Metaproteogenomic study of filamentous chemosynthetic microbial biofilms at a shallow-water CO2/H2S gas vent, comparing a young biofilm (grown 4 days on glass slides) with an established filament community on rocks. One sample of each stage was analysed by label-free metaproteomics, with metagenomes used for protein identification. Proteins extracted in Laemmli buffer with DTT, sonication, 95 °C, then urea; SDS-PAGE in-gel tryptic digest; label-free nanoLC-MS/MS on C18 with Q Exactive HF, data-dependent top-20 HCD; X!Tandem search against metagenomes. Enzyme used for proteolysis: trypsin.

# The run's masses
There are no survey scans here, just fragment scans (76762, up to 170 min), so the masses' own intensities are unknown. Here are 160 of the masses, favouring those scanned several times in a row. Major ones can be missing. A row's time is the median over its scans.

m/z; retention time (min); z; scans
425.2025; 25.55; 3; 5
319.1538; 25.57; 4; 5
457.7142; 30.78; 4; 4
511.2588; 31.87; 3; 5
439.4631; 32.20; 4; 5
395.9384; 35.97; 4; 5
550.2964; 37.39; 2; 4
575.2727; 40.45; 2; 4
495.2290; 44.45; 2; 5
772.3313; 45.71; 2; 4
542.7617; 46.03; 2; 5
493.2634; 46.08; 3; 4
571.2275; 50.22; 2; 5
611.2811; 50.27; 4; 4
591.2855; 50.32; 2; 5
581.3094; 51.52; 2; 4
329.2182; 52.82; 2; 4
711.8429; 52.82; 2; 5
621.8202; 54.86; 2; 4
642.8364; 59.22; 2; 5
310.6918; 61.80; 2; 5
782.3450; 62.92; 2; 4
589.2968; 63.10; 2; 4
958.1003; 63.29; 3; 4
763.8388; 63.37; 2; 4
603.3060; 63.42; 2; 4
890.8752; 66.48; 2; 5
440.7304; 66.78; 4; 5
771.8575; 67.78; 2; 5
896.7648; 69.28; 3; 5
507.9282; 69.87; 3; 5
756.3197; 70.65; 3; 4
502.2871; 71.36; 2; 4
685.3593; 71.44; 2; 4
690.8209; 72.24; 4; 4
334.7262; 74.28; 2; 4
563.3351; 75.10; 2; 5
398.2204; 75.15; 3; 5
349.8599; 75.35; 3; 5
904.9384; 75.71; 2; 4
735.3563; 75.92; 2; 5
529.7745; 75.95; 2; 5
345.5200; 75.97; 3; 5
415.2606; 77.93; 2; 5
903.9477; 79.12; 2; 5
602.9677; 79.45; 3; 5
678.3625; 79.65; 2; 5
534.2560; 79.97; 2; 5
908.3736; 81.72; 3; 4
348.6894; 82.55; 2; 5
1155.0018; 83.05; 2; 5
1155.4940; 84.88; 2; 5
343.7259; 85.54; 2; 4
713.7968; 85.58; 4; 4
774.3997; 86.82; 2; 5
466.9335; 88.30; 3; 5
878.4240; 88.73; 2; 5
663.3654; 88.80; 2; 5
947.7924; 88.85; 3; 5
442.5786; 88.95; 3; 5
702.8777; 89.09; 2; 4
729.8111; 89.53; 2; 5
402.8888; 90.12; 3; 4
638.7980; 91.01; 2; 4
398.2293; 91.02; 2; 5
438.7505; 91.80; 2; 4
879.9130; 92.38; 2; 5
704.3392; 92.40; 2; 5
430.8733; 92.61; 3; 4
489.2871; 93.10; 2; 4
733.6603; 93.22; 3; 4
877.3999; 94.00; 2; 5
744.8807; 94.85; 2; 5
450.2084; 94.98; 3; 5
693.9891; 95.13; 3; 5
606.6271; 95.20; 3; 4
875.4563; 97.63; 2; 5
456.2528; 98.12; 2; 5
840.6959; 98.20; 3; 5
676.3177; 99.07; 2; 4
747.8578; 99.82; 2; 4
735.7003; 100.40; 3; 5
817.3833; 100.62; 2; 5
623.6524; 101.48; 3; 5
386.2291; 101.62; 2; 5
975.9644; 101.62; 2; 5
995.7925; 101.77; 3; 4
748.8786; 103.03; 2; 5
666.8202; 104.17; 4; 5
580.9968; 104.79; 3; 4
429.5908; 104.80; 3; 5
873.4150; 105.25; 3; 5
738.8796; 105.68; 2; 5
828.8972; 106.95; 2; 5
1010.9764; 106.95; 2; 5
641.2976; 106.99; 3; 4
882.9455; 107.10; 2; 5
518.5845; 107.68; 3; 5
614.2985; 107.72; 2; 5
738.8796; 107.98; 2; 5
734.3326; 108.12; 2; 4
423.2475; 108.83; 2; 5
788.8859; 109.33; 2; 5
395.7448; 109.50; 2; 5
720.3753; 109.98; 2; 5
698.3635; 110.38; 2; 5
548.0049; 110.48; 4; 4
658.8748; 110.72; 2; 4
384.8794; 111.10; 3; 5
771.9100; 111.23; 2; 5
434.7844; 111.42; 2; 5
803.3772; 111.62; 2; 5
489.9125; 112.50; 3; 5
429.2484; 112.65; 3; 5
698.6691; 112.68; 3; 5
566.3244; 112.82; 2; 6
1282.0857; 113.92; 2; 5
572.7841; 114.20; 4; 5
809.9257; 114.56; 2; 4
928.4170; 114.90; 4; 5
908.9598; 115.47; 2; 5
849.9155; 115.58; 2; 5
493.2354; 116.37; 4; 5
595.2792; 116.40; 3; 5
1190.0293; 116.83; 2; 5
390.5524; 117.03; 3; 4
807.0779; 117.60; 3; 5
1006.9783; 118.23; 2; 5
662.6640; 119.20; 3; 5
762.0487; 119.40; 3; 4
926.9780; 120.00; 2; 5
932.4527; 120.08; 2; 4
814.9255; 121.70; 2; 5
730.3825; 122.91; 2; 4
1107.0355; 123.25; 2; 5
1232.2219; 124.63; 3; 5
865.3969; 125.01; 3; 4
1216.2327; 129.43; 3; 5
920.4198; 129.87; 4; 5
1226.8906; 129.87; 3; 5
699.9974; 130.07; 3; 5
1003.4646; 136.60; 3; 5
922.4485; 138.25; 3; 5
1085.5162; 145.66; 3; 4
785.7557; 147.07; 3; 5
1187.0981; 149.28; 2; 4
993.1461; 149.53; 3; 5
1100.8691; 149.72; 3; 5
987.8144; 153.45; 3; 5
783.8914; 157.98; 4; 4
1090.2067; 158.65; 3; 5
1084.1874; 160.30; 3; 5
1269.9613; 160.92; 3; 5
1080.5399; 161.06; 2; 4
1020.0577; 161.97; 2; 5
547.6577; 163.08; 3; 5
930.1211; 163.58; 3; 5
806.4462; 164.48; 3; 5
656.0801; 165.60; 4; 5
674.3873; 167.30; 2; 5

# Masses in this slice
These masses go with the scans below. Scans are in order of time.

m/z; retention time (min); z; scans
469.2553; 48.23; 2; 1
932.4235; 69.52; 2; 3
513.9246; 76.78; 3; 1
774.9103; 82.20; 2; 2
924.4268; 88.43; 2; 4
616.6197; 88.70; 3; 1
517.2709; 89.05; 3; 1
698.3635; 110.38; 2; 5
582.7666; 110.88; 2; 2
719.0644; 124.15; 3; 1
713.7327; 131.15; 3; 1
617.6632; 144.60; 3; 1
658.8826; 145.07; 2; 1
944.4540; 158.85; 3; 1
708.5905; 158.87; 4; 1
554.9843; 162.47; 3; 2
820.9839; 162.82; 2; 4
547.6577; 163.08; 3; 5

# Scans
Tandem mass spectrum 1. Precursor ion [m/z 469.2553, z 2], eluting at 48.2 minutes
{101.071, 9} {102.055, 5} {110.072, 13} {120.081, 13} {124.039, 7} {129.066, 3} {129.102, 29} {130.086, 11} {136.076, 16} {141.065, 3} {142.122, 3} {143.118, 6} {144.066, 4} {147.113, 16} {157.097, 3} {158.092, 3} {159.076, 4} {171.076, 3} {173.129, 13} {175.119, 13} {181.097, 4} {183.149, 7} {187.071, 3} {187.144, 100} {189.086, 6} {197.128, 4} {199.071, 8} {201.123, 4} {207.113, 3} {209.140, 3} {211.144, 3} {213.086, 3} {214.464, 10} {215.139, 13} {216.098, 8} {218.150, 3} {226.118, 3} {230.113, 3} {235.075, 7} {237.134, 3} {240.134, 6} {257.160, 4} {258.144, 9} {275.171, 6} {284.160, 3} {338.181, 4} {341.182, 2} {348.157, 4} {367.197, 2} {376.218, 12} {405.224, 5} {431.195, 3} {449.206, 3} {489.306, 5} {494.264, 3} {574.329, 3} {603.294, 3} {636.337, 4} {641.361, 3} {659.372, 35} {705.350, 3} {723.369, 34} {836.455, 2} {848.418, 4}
Top candidate: TLSM[Oxidation]LTQK, almost certain, 99%
Matched peaks: a2 = 187.144, y6-CH4SO = 659.372, y6 = 723.369, y1-H2O = 129.102, y1 = 147.113, int LS-CO = 173.129, b2 = 215.139, y3 = 376.218, y1-NH3 = 130.086, imm Q = 101.071, y2-NH3 = 258.144, int SM[Oxidation] = 235.075, y2 = 275.171, y4 = 489.306, int LSM[Oxidation] = 348.157, y5 = 636.337, int LS = 201.123, b2-H2O = 197.128, y2-H2O = 257.160, b4-H2O = 431.195, b3-H2O = 284.160, b4 = 449.206, int TQ = 230.113, y7 = 836.455

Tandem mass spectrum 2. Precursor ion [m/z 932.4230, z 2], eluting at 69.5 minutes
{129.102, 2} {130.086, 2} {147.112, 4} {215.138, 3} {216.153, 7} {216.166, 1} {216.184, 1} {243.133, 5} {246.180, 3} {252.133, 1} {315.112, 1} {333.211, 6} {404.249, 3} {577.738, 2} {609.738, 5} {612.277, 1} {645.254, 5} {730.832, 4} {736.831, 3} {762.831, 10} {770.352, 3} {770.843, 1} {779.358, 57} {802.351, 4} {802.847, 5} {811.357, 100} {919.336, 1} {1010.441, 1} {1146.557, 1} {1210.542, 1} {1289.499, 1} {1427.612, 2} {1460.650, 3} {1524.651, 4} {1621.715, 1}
Top candidate: IEPPGC[Carbamidomethyl]SLC[Carbamidomethyl]M[Oxidation]GNQASVK, almost certain, 99%
Matched peaks: y15(2+) = 811.357, y15-CH4SO(2+) = 779.358, y14(2+) = 762.831, y3 = 333.211, b2 = 243.133, y15-NH3(2+) = 802.847, y14 = 1524.651, y15-H2O(2+) = 802.351, y14-CH4SO(2+) = 730.832, y1 = 147.112, y4 = 404.249, y2 = 246.180, y14-CH4SO = 1460.650, a2 = 215.138, y13 = 1427.612, y1-NH3 = 130.086, y1-H2O = 129.102, y9 = 1010.441, y11-CH4SO = 1146.557, y15 = 1621.715, int PPG = 252.133, int PPGC[Carbamidomethyl]SL = 612.277, y11 = 1210.542, int PGC[Carbamidomethyl] = 315.112

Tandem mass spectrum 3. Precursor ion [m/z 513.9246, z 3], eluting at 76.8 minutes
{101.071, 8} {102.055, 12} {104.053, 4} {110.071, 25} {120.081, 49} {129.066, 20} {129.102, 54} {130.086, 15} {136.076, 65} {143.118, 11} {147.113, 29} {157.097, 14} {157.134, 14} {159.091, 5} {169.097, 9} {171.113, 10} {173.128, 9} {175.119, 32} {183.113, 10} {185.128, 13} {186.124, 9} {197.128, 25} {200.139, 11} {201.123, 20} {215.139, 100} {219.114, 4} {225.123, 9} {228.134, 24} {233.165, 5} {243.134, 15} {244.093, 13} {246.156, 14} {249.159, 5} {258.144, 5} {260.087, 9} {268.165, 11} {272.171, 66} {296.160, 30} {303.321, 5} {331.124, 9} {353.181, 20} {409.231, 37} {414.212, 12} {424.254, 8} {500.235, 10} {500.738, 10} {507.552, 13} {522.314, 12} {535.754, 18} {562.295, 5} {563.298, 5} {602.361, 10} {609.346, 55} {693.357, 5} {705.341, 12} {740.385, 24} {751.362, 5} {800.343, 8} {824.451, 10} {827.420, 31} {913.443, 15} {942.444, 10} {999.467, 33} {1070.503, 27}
Top candidate: DIAAVAGDSMSIHPR, almost certain, 99%
Matched peaks: y2 = 272.171, y5 = 609.346, y3 = 409.231, y9 = 999.467, y1 = 175.119, y7 = 827.420, y10 = 1070.503, imm H = 110.071, int VAG = 228.134, y6 = 740.385, b4-H2O = 353.181, a2 = 201.123, y10(2+) = 535.754, int AGD = 244.093, y4 = 522.314, y7(2+) = 414.212, y9(2+) isotope = 500.738, y9(2+) = 500.235, y8 = 942.444, int AGDS = 331.124, int GDS = 260.087, imm M = 104.053

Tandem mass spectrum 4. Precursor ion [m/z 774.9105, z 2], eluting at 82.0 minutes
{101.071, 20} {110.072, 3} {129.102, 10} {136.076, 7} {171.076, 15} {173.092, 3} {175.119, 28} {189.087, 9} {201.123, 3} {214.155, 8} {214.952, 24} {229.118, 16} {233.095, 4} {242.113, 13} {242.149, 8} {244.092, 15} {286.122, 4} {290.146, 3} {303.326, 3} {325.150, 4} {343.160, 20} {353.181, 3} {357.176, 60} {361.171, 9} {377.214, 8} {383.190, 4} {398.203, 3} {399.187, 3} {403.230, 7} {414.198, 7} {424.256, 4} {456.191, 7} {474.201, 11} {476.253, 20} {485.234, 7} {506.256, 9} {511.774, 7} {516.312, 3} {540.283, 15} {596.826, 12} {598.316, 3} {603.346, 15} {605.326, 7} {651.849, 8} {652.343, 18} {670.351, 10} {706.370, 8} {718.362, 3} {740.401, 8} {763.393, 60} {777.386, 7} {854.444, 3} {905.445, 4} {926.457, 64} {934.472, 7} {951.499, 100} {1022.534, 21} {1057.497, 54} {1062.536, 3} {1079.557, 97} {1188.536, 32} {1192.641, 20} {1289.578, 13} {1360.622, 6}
Top candidate: LDQIGAPNHSILDR, almost certain, 99%
Matched peaks: y8 = 951.499, y10 = 1079.557, b3 = 357.176, y1 = 175.119, y9 = 1022.534, y8(2+) = 476.253, y11 = 1192.641, imm Q = 101.071, y12-NH3(2+) = 652.343, b2 = 229.118, y10(2+) = 540.283, int DQ = 244.092, y5 = 603.346, y11(2+) = 596.826, y6 = 740.401, int QI-CO = 214.155, int QI = 242.149, y12-H2O(2+) = 651.849, int DQIG = 414.198, y3 = 403.230, y9(2+) = 511.774, y8-NH3 = 934.472, y10-NH3 = 1062.536, y4 = 516.312, imm H = 110.072, y7 = 854.444, y2 = 290.146, y13(2+) = 718.362, a2 = 201.123, b6 = 598.316
Further peaks fit a co-eluting peptide: STATMMYGTVETTR, 2+, precursor 774.86. Ions: b2 = 189.087, b4 = 361.171, y3 = 377.214, y4 = 506.256, y5 = 605.326, y6 = 706.370, y7 = 763.393, y8 = 926.457, y9 = 1057.497, y10 = 1188.536, y11 = 1289.578, y12 = 1360.622

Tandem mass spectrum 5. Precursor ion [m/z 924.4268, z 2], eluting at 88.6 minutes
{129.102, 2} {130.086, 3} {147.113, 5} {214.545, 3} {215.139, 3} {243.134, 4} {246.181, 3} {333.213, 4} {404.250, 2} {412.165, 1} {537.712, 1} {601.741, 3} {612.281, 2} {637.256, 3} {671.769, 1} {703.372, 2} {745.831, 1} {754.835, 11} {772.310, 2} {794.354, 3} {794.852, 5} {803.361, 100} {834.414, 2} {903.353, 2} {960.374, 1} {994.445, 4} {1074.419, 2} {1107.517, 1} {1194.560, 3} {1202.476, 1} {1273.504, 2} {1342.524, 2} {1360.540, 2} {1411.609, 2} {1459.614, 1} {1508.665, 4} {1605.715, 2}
Compared with scan 2, the neutral mass is about 15.99 Da lighter. The peaks in common include scan 2's b2, y1, y2, y3 and y4. Moved by the same mass, divided by the ion's charge: scan 2's y9 to 994.445, y11 to 1194.560, y13 to 1411.609, y14 to 1508.665, y14(2+) to 754.835.
Top candidate: IEPPGC[Carbamidomethyl]SLC[Carbamidomethyl]MGNQASVK, almost certain, 99%
Matched peaks: y15(2+) = 803.361, y14(2+) = 754.835, y15-NH3(2+) = 794.852, y1 = 147.113, y14 = 1508.665, b2 = 243.134, y3 = 333.213, y9 = 994.445, y2 = 246.181, y11 = 1194.560, y15-H2O(2+) = 794.354, a2 = 215.139, y1-NH3 = 130.086, y8 = 834.414, y13 = 1411.609, y7 = 703.372, y4 = 404.250, int PPGC[Carbamidomethyl]SL = 612.281, y1-H2O = 129.102, y15 = 1605.715, y10 = 1107.517, int PPGC[Carbamidomethyl] = 412.165, y14-H2O(2+) = 745.831

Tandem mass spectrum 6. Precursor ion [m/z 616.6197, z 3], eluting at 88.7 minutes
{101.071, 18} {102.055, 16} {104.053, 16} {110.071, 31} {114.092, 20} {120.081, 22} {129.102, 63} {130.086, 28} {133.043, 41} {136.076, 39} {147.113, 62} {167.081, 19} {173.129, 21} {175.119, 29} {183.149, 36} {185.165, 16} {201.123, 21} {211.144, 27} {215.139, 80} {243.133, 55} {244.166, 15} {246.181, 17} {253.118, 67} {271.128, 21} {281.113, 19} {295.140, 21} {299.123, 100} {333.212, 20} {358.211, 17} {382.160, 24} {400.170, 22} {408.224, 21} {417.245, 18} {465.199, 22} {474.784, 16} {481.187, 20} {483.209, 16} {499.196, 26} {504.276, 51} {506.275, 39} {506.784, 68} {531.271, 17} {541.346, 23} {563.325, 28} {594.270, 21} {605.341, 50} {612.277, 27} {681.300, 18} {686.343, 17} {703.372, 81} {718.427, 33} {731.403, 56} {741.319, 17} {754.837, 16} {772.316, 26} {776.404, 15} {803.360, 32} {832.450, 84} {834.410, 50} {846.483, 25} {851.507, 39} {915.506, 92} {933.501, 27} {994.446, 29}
Same neutral mass as scan 5, at another charge and at about the same time. Shared peaks include scan 5's y1, y2, y3, y7, y8, y9, y14(2+) and y15(2+).
Top candidate: IEPPGC[Carbamidomethyl]SLC[Carbamidomethyl]MGNQASVK, almost certain, 99%
Matched peaks: y7 = 703.372, a2 = 215.139, y1-H2O = 129.102, y1 = 147.113, b2 = 243.133, y8 = 834.410, imm C(cam) = 133.043, y15(2+) = 803.360, y9 = 994.446, y1-NH3 = 130.086, int PPGC[Carbamidomethyl]SL = 612.277, int PPGC[Carbamidomethyl]S = 499.196, y3 = 333.212, imm Q = 101.071, y7-NH3 = 686.343, b7 = 741.319, y2 = 246.181, y14(2+) = 754.837, imm E = 102.055, imm M = 104.053

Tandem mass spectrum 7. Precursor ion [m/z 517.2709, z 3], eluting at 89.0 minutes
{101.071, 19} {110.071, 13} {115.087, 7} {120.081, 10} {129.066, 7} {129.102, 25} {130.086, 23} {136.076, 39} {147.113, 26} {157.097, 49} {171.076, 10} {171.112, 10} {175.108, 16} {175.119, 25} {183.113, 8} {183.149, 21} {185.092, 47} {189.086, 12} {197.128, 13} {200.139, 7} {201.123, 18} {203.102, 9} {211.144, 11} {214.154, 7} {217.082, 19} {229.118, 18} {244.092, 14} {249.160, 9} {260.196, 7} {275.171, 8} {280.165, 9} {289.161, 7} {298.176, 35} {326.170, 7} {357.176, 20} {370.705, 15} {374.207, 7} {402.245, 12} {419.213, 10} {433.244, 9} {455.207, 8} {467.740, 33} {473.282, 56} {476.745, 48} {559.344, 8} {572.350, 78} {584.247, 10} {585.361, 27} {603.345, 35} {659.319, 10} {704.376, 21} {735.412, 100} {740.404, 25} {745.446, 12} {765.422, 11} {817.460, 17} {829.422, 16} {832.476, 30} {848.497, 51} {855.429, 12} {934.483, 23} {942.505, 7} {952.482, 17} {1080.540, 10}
Relative to scan 4, this peptide measures about 0.98 Da heavier. Recurring here: scan 4's b2, b3, y1, y5 and y6. Shifted by that mass, divided by the ion's charge: scan 4's y7 to 855.429, y8 to 952.482, y8(2+) to 476.745, y10 to 1080.540.
Top candidate: LDQIGAPN[Deamidated]HSILDR, almost certain, 99%
Matched peaks: y8(2+) = 476.745, y5 = 603.345, y8-H2O(2+) = 467.740, y1 = 175.119, y6 = 740.404, b3 = 357.176, imm Q = 101.071, a2 = 201.123, b2 = 229.118, y8 = 952.482, y6(2+) = 370.705, imm H = 110.071, y7 = 855.429, y7-H2O(2+) = 419.213, y10 = 1080.540

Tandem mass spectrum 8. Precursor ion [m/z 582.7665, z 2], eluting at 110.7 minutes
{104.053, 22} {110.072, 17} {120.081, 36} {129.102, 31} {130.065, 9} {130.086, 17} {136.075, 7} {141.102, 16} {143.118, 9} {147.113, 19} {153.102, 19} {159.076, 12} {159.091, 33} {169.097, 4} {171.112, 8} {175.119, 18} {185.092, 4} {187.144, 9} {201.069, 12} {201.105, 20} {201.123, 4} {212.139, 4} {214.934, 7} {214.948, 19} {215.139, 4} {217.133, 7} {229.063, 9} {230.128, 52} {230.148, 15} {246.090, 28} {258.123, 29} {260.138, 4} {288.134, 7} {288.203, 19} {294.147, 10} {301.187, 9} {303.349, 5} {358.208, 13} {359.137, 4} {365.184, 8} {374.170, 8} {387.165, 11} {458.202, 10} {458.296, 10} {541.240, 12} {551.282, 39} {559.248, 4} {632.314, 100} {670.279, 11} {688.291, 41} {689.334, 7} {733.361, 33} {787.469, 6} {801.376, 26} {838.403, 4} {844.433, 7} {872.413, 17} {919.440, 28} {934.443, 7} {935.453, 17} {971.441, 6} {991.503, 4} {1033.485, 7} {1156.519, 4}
Top candidate: MNWTPSSWR, almost certain, 99%
Matched peaks: y5 = 632.314, imm W = 159.091, y6 = 733.361, y7 = 919.440, b2 = 246.090, imm M = 104.053, y1 = 175.119, int PSSW = 458.202, b2-NH3 = 229.063, y8 = 1033.485

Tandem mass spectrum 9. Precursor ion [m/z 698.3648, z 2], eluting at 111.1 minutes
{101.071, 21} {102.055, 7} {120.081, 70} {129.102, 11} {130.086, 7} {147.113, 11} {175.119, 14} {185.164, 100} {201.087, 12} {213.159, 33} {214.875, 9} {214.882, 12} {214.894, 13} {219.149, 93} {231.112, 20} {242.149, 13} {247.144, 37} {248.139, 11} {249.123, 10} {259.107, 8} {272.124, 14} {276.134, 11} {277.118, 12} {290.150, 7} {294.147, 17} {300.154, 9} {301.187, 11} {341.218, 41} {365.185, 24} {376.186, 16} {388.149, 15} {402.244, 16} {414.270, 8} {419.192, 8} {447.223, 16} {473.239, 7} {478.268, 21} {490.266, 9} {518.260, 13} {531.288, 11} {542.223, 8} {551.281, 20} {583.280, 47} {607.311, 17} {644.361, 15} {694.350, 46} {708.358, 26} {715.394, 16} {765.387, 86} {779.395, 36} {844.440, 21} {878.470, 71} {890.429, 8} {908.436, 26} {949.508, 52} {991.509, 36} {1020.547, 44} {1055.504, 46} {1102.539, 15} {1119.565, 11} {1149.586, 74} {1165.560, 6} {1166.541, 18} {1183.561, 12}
Top candidate: FVEAAIAYEVQR, almost certain, 99%
Matched peaks: a2 = 219.149, y6 = 765.387, y10 = 1149.586, y7 = 878.470, imm F = 120.081, y8 = 949.508, y5 = 694.350, y9 = 1020.547, b2 = 247.144, imm Q = 101.071, b3 = 376.186, b4 = 447.223, y3 = 402.244, y1 = 175.119, int EAA = 272.124, b5 = 518.260, int EA = 201.087, y4 = 531.288, a5 = 490.266, int VEA = 300.154, imm E = 102.055

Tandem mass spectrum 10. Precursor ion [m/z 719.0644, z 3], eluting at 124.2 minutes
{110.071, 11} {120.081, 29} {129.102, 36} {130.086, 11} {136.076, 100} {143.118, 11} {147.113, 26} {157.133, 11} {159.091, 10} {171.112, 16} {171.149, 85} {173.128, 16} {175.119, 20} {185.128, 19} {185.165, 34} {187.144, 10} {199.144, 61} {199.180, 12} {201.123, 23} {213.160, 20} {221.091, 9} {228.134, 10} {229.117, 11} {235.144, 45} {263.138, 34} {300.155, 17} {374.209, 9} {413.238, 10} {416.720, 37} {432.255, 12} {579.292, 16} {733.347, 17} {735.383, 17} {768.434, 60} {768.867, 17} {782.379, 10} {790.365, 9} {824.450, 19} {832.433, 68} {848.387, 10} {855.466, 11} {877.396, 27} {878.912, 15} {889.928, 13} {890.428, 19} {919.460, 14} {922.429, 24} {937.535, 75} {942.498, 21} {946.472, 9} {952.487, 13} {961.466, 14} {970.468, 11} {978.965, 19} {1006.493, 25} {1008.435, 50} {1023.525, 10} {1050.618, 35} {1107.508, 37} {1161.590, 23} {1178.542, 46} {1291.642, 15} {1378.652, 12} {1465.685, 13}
Top candidate: VAELKPDALIVSSPGVVAM[Dioxidation]AR, highly likely, 85%
Matched peaks: b9 = 937.535, y8 = 832.433, y8(2+) = 416.720, b10 = 1050.618, y10 = 1006.493, y1 = 175.119, b8 = 824.450, y7 = 735.383, b3 = 300.155, y5 = 579.292, b2 = 171.112, y9 = 919.460, a2 = 143.118, b4 = 413.238

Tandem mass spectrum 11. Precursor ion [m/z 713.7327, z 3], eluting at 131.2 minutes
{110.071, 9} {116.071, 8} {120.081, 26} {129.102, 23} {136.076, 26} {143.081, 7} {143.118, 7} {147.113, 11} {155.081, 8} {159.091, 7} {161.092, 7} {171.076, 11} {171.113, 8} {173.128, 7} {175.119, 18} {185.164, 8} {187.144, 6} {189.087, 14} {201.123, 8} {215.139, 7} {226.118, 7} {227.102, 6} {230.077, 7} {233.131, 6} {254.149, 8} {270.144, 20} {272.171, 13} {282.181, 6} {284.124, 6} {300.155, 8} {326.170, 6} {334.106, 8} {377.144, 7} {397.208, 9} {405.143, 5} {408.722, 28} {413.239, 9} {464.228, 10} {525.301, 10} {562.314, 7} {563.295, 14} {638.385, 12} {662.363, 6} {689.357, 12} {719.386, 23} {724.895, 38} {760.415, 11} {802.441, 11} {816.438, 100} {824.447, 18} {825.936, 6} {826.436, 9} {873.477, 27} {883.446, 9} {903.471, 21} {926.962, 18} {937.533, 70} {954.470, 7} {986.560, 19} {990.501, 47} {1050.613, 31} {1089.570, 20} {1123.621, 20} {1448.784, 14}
Relative to scan 10, this peptide measures about 16.00 Da lighter. Shared peaks include scan 10's b2, b3, b4, b8, b9, b10 and y1. Shifted by that mass, divided by the ion's charge: that scan's y5 to 563.295, y7 to 719.386, y8 to 816.438, y8(2+) to 408.722, y9 to 903.471.
Top candidate: VAELKPDALIVSSPGVVAM[Oxidation]AR, almost certain, 99%
Matched peaks: y8 = 816.438, b9 = 937.533, y10 = 990.501, b10 = 1050.613, y8(2+) = 408.722, y7 = 719.386, y9 = 903.471, y11 = 1089.570, b8 = 824.447, y1 = 175.119, y5 = 563.295, b6 = 638.385, y4 = 464.228, int PDAL = 397.208, b4 = 413.239, int PGV = 254.149, int PG = 155.081, b2 = 171.113, b3 = 300.155, a2 = 143.118, int PDA = 284.124, y6 = 662.363

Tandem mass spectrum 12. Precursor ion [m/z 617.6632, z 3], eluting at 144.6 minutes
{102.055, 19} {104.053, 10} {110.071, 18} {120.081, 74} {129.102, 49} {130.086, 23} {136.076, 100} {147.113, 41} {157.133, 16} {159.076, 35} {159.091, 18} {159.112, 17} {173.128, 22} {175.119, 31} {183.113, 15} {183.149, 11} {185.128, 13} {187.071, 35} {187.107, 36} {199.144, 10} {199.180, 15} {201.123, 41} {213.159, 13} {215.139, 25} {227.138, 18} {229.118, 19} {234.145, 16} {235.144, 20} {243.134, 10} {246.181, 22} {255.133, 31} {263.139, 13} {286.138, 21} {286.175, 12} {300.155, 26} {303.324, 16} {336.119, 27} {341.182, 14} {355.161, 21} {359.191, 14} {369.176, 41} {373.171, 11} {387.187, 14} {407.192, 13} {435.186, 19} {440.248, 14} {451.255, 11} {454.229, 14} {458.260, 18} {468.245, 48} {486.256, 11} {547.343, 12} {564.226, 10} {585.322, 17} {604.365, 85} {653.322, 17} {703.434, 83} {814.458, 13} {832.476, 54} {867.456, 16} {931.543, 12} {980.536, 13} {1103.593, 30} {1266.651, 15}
Top candidate: DALSVVYGDVEVGSTLVK, almost certain, 99%
Matched peaks: imm Y = 136.076, y6 = 604.365, y7 = 703.434, y8 = 832.476, y1-H2O = 129.102, b5-H2O = 468.245, y1 = 147.113, int LS = 201.123, b4-H2O = 369.176, int SV = 187.107, a2 = 159.076, b2 = 187.071, y11 = 1103.593, int YGD = 336.119, b3 = 300.155, int TL = 215.139, y1-NH3 = 130.086, int LS-CO = 173.128, y2 = 246.181, int EVG = 286.138, int VY-CO = 235.144, imm E = 102.055, int VE = 229.118, int VYGD = 435.186, a5 = 458.260, int SV-CO = 159.112, b6 = 585.322, int AL-CO = 157.133, int LS-H2O = 183.113, y12 = 1266.651, b4 = 387.187, a4 = 359.191, int LV = 213.159, int AL = 185.128, int VY = 263.139, y8-H2O = 814.458, int SVV = 286.175, y9 = 931.543, y5 = 547.343, b5 = 486.256, int EVGS = 373.171, int VV = 199.144

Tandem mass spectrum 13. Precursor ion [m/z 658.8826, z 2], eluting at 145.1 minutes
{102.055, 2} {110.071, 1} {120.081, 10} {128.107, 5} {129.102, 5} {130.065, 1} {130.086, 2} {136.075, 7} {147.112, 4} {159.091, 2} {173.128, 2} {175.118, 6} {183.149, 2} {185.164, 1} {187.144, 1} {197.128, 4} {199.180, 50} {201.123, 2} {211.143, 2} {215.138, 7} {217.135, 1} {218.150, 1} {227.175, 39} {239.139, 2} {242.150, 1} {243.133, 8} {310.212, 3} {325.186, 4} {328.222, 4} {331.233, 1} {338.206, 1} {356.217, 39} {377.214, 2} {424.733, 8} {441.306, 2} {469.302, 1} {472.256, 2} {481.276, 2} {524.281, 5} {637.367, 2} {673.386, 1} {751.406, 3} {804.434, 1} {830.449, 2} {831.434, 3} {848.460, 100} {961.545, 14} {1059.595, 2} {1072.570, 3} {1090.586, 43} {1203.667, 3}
Top candidate: IIEIPNIFTTR, almost certain, 99%
Matched peaks: y7 = 848.460, a2 = 199.180, y9 = 1090.586, b3 = 356.217, b2 = 227.175, y8 = 961.545, imm F = 120.081, int IE = 243.133, y7(2+) = 424.733, int IE-CO = 215.138, y1 = 175.118, y4 = 524.281, int IPN = 325.186, a3 = 328.222, y6 = 751.406, y9-H2O = 1072.570, y7-NH3 = 831.434, y10 = 1203.667, y5 = 637.367, a4 = 441.306, y3 = 377.214, int PNIF = 472.256, imm E = 102.055, int IP = 211.143, int IP-CO = 183.149, y8(2+) = 481.276, y7-H2O = 830.449, b4 = 469.302, b3-H2O = 338.206

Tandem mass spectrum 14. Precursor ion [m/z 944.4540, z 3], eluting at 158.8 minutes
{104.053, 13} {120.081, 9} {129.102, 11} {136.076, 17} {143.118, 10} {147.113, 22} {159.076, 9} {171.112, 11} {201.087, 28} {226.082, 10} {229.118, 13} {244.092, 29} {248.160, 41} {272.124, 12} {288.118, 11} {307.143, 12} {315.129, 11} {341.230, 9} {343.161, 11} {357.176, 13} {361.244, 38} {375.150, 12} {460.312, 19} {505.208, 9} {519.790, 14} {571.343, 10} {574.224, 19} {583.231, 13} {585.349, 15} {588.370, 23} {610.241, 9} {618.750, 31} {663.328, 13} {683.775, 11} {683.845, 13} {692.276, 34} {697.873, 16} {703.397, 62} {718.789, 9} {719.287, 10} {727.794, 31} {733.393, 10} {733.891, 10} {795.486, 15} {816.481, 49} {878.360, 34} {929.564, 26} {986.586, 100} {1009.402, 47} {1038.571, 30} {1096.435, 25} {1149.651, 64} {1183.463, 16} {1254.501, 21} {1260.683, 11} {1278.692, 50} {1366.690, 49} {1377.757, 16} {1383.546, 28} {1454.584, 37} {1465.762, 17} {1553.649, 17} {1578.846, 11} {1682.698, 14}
Top candidate: DTERDNFMSSAEAVEYGLIDQVLTK, almost certain, 99%
Matched peaks: y9 = 986.586, y10 = 1149.651, y6 = 703.397, y11 = 1278.692, y7 = 816.481, b8 = 1009.402, y2 = 248.160, y3 = 361.244, b13 = 1454.584, b7 = 878.360, b12(2+) = 692.276, b13(2+) = 727.794, b11-H2O(2+) = 618.750, int DQ = 244.092, int AE = 201.087, b12 = 1383.546, y8 = 929.564, b9 = 1096.435, y5 = 588.370, y1 = 147.113, b11 = 1254.501, y4 = 460.312, imm Y = 136.076, b14 = 1553.649, y12 = 1377.757, b10 = 1183.463, b15 = 1682.698, imm M = 104.053, int VE = 229.118, int IDQ = 357.176, b10-H2O(2+) = 583.231, int AEA = 272.124, int SSAE = 375.150, int SAE = 288.118, y1-H2O = 129.102, int DQV = 343.161, y11-H2O = 1260.683, int AV = 171.112, y5-NH3 = 571.343, int AV-CO = 143.118, b13-NH3(2+) = 719.287, b13-H2O(2+) = 718.789, b8(2+) = 505.208, imm F = 120.081, int SA = 159.076

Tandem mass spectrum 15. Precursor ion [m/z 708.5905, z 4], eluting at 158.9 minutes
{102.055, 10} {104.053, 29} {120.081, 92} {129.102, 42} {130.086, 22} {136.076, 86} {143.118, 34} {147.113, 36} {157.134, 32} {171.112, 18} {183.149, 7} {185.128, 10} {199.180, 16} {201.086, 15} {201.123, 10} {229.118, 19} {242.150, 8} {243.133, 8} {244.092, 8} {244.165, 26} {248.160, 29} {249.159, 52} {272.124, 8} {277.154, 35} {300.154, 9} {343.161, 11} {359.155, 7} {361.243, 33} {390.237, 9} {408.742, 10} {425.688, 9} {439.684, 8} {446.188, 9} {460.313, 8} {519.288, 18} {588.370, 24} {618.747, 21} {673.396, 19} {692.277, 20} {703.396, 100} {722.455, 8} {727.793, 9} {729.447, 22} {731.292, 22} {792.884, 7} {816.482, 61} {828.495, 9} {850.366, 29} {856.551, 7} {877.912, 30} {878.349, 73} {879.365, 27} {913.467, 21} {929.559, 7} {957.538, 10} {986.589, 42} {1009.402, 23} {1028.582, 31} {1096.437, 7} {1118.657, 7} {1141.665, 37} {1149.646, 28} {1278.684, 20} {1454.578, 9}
Same neutral mass as scan 14, at another charge and at about the same time. Shared peaks include that scan's y4, y5, y6, y7, y8, y9, y10 and y11.
Top candidate: DTERDNFMSSAEAVEYGLIDQVLTK, almost certain, 99%
Matched peaks: y6 = 703.396, imm F = 120.081, imm Y = 136.076, y7 = 816.482, y1-H2O = 129.102, y9 = 986.589, y1 = 147.113, int AV-CO = 143.118, y3 = 361.243, imm M = 104.053, y2 = 248.160, y10 = 1149.646, y5 = 588.370, b8 = 1009.402, b6 = 731.292, y1-NH3 = 130.086, b11-H2O(2+) = 618.747, y11 = 1278.684, b12(2+) = 692.277, int VE = 229.118, int AV = 171.112, int AE = 201.086, int DQV = 343.161, imm E = 102.055, int VE-CO = 201.123, y7(2+) = 408.742, b13(2+) = 727.793, int EAV = 300.154, b13 = 1454.578, b7(2+) = 439.684, y4 = 460.313, int DQ = 244.092, int AEA = 272.124, int SAEA = 359.155, y8 = 929.559, b9 = 1096.437

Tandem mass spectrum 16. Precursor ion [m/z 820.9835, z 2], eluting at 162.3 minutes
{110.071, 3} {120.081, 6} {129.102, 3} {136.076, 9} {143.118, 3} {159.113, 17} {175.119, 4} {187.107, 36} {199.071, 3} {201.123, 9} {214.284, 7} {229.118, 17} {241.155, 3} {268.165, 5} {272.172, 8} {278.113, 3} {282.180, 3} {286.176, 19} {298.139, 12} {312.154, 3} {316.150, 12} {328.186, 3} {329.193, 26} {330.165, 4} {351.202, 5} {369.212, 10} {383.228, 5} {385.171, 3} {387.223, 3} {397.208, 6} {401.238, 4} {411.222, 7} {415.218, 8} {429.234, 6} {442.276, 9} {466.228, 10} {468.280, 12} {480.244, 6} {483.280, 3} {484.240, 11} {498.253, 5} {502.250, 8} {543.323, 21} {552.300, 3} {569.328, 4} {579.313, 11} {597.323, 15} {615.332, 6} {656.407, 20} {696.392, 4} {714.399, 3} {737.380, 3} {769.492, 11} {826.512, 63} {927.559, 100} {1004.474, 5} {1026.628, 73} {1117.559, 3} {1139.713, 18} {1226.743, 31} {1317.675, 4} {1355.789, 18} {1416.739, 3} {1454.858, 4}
Top candidate: DVISSLISGLLTIGPR, almost certain, 98%
Matched peaks: y10 = 1026.628, y8 = 826.512, a2 = 187.107, y12 = 1226.743, y3 = 329.193, y5 = 543.323, y6 = 656.407, y11 = 1139.713, b6-H2O = 597.323, y7 = 769.492, b5-H2O = 484.240, int TIGP = 369.212, int IS = 201.123, y4 = 442.276, b5 = 502.250, y2 = 272.172, b4 = 415.218, b6 = 615.332, b4-H2O = 397.208, int IGP = 268.165, y1 = 175.119, int ISSL = 401.238, b3 = 328.186, a4 = 387.223

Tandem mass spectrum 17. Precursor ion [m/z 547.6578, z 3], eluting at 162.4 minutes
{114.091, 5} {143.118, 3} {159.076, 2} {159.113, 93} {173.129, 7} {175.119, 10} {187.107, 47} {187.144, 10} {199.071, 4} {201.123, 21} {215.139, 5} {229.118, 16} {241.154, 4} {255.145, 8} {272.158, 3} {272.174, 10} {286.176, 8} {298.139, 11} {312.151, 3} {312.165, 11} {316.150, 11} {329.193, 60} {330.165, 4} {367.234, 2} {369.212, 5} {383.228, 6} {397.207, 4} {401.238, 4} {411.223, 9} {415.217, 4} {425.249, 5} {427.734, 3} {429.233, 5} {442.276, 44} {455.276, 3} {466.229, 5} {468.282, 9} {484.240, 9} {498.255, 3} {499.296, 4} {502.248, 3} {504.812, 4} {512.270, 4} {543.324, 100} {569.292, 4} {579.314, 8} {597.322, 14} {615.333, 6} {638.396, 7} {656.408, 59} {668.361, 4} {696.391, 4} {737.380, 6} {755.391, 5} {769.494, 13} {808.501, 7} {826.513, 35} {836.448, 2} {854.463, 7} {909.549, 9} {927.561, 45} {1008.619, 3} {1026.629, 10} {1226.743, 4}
Same neutral mass as scan 16, in a different charge state and at about the same time. The peaks in common include scan 16's y3, y4, y5, y6, y7, y8, y10 and y12.
Top candidate: DVISSLISGLLTIGPR, highly likely, 95%
Matched peaks: y5 = 543.324, y3 = 329.193, y6 = 656.408, a2 = 187.107, y4 = 442.276, y8 = 826.513, int IS = 201.123, b6-H2O = 597.322, y7 = 769.494, y3-NH3 = 312.165, y10 = 1026.629, y1 = 175.119, y2 = 272.174, int LT-CO = 187.144, b5-H2O = 484.240, y2-NH3 = 255.145, b9-H2O = 854.463, y6-H2O = 638.396, y8-H2O = 808.501, int IS-CO = 173.129, b6 = 615.333, int TIGP = 369.212, int LT = 215.139, y4-NH3 = 425.249, int ISSL = 401.238, b4-H2O = 397.207, y12 = 1226.743, y10-H2O(2+) = 504.812, b4 = 415.217, b5 = 502.248, y10-H2O = 1008.619, int TIG = 272.158

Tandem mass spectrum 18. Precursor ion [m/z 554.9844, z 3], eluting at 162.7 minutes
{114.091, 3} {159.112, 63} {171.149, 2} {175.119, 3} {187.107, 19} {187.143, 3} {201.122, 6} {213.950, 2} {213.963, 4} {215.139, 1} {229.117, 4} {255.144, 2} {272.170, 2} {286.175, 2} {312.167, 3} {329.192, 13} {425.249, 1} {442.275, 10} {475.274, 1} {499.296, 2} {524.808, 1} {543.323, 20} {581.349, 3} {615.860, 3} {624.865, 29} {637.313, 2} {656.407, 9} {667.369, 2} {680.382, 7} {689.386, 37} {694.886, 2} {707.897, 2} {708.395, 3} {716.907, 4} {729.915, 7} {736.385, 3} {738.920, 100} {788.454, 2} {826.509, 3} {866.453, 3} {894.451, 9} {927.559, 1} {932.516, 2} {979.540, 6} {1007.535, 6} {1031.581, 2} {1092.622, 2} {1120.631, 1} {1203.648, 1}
Top candidate: no reliable match

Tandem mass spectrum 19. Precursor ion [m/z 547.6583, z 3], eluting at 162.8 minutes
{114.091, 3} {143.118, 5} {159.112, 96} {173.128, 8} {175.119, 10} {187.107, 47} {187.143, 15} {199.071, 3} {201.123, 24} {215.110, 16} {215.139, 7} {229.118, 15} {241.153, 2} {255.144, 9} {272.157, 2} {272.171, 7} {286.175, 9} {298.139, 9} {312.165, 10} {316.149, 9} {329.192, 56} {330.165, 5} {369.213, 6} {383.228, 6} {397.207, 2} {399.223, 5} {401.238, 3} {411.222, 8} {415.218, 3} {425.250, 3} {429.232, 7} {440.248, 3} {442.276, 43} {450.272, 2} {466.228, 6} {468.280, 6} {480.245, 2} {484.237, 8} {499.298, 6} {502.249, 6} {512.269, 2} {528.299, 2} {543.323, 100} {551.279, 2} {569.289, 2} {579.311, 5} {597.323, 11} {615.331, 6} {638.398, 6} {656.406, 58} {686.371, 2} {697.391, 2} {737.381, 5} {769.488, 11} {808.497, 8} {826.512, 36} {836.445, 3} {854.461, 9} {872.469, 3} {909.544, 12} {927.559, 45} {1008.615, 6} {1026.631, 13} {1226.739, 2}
Same neutral mass as scan 16, in a different charge state and at about the same time. Shared peaks include that scan's y3, y4, y5, y6, y7, y8, y10 and y12.
Top candidate: DVISSLISGLLTIGPR, highly likely, 95%
Matched peaks: y5 = 543.323, y6 = 656.406, y3 = 329.192, a2 = 187.107, y4 = 442.276, y8 = 826.512, int IS = 201.123, int LT-CO = 187.143, y10 = 1026.631, y7 = 769.488, b6-H2O = 597.323, y3-NH3 = 312.165, y1 = 175.119, b9-H2O = 854.461, y2-NH3 = 255.144, y8-H2O = 808.497, b5-H2O = 484.237, int IS-CO = 173.128, y2 = 272.171, int LT = 215.139, y6-H2O = 638.398, b6 = 615.331, b5 = 502.249, y10-H2O = 1008.615, int TIGP = 369.213, b9 = 872.469, y4-NH3 = 425.250, b4 = 415.218, int ISSL = 401.238, b4-H2O = 397.207, y12 = 1226.739

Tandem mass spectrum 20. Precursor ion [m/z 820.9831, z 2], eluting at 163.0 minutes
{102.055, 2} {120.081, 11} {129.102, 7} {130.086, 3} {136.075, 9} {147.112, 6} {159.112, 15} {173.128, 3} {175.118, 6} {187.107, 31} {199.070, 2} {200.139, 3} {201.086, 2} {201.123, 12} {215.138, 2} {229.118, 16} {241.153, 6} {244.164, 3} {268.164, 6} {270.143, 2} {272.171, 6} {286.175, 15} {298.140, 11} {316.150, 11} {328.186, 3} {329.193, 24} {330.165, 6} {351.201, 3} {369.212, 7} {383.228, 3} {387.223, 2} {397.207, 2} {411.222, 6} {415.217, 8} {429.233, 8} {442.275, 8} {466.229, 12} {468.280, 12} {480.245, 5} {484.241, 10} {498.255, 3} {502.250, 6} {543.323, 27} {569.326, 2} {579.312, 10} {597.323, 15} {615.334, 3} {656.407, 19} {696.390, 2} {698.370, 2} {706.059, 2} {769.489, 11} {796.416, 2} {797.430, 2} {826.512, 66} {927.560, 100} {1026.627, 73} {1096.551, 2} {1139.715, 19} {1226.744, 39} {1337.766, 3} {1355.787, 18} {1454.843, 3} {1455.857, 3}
The same neutral mass as scan 17, in a different charge state. The peaks in common include that scan's y3, y4, y5, y6, y7, y8, y10 and y12.
Top candidate: DVISSLISGLLTIGPR, almost certain, 98%
Matched peaks: y10 = 1026.627, y8 = 826.512, y12 = 1226.744, a2 = 187.107, y5 = 543.323, y3 = 329.193, y11 = 1139.715, y6 = 656.407, b6-H2O = 597.323, int IS = 201.123, y7 = 769.489, b5-H2O = 484.241, y4 = 442.275, b4 = 415.217, int TIGP = 369.212, y1 = 175.118, y2 = 272.171, int IGP = 268.164, b5 = 502.250, b6 = 615.334, int IS-CO = 173.128, b3 = 328.186, int LT = 215.138, b4-H2O = 397.207, a4 = 387.223, b8-H2O = 797.430

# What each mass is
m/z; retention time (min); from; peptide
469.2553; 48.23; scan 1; TLSM[Oxidation]LTQK
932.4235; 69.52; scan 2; IEPPGC[Carbamidomethyl]SLC[Carbamidomethyl]M[Oxidation]GNQASVK
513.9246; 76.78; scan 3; DIAAVAGDSMSIHPR
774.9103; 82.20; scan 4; LDQIGAPNHSILDR
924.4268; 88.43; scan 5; IEPPGC[Carbamidomethyl]SLC[Carbamidomethyl]MGNQASVK
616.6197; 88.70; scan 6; IEPPGC[Carbamidomethyl]SLC[Carbamidomethyl]MGNQASVK
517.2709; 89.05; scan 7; LDQIGAPN[Deamidated]HSILDR
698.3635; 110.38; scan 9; FVEAAIAYEVQR
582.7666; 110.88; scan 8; MNWTPSSWR
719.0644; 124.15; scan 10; VAELKPDALIVSSPGVVAM[Dioxidation]AR
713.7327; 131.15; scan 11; VAELKPDALIVSSPGVVAM[Oxidation]AR
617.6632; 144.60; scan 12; DALSVVYGDVEVGSTLVK
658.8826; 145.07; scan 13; IIEIPNIFTTR
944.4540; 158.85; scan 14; DTERDNFMSSAEAVEYGLIDQVLTK
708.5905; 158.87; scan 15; DTERDNFMSSAEAVEYGLIDQVLTK
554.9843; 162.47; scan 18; unassigned
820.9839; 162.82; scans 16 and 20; DVISSLISGLLTIGPR
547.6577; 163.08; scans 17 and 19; DVISSLISGLLTIGPR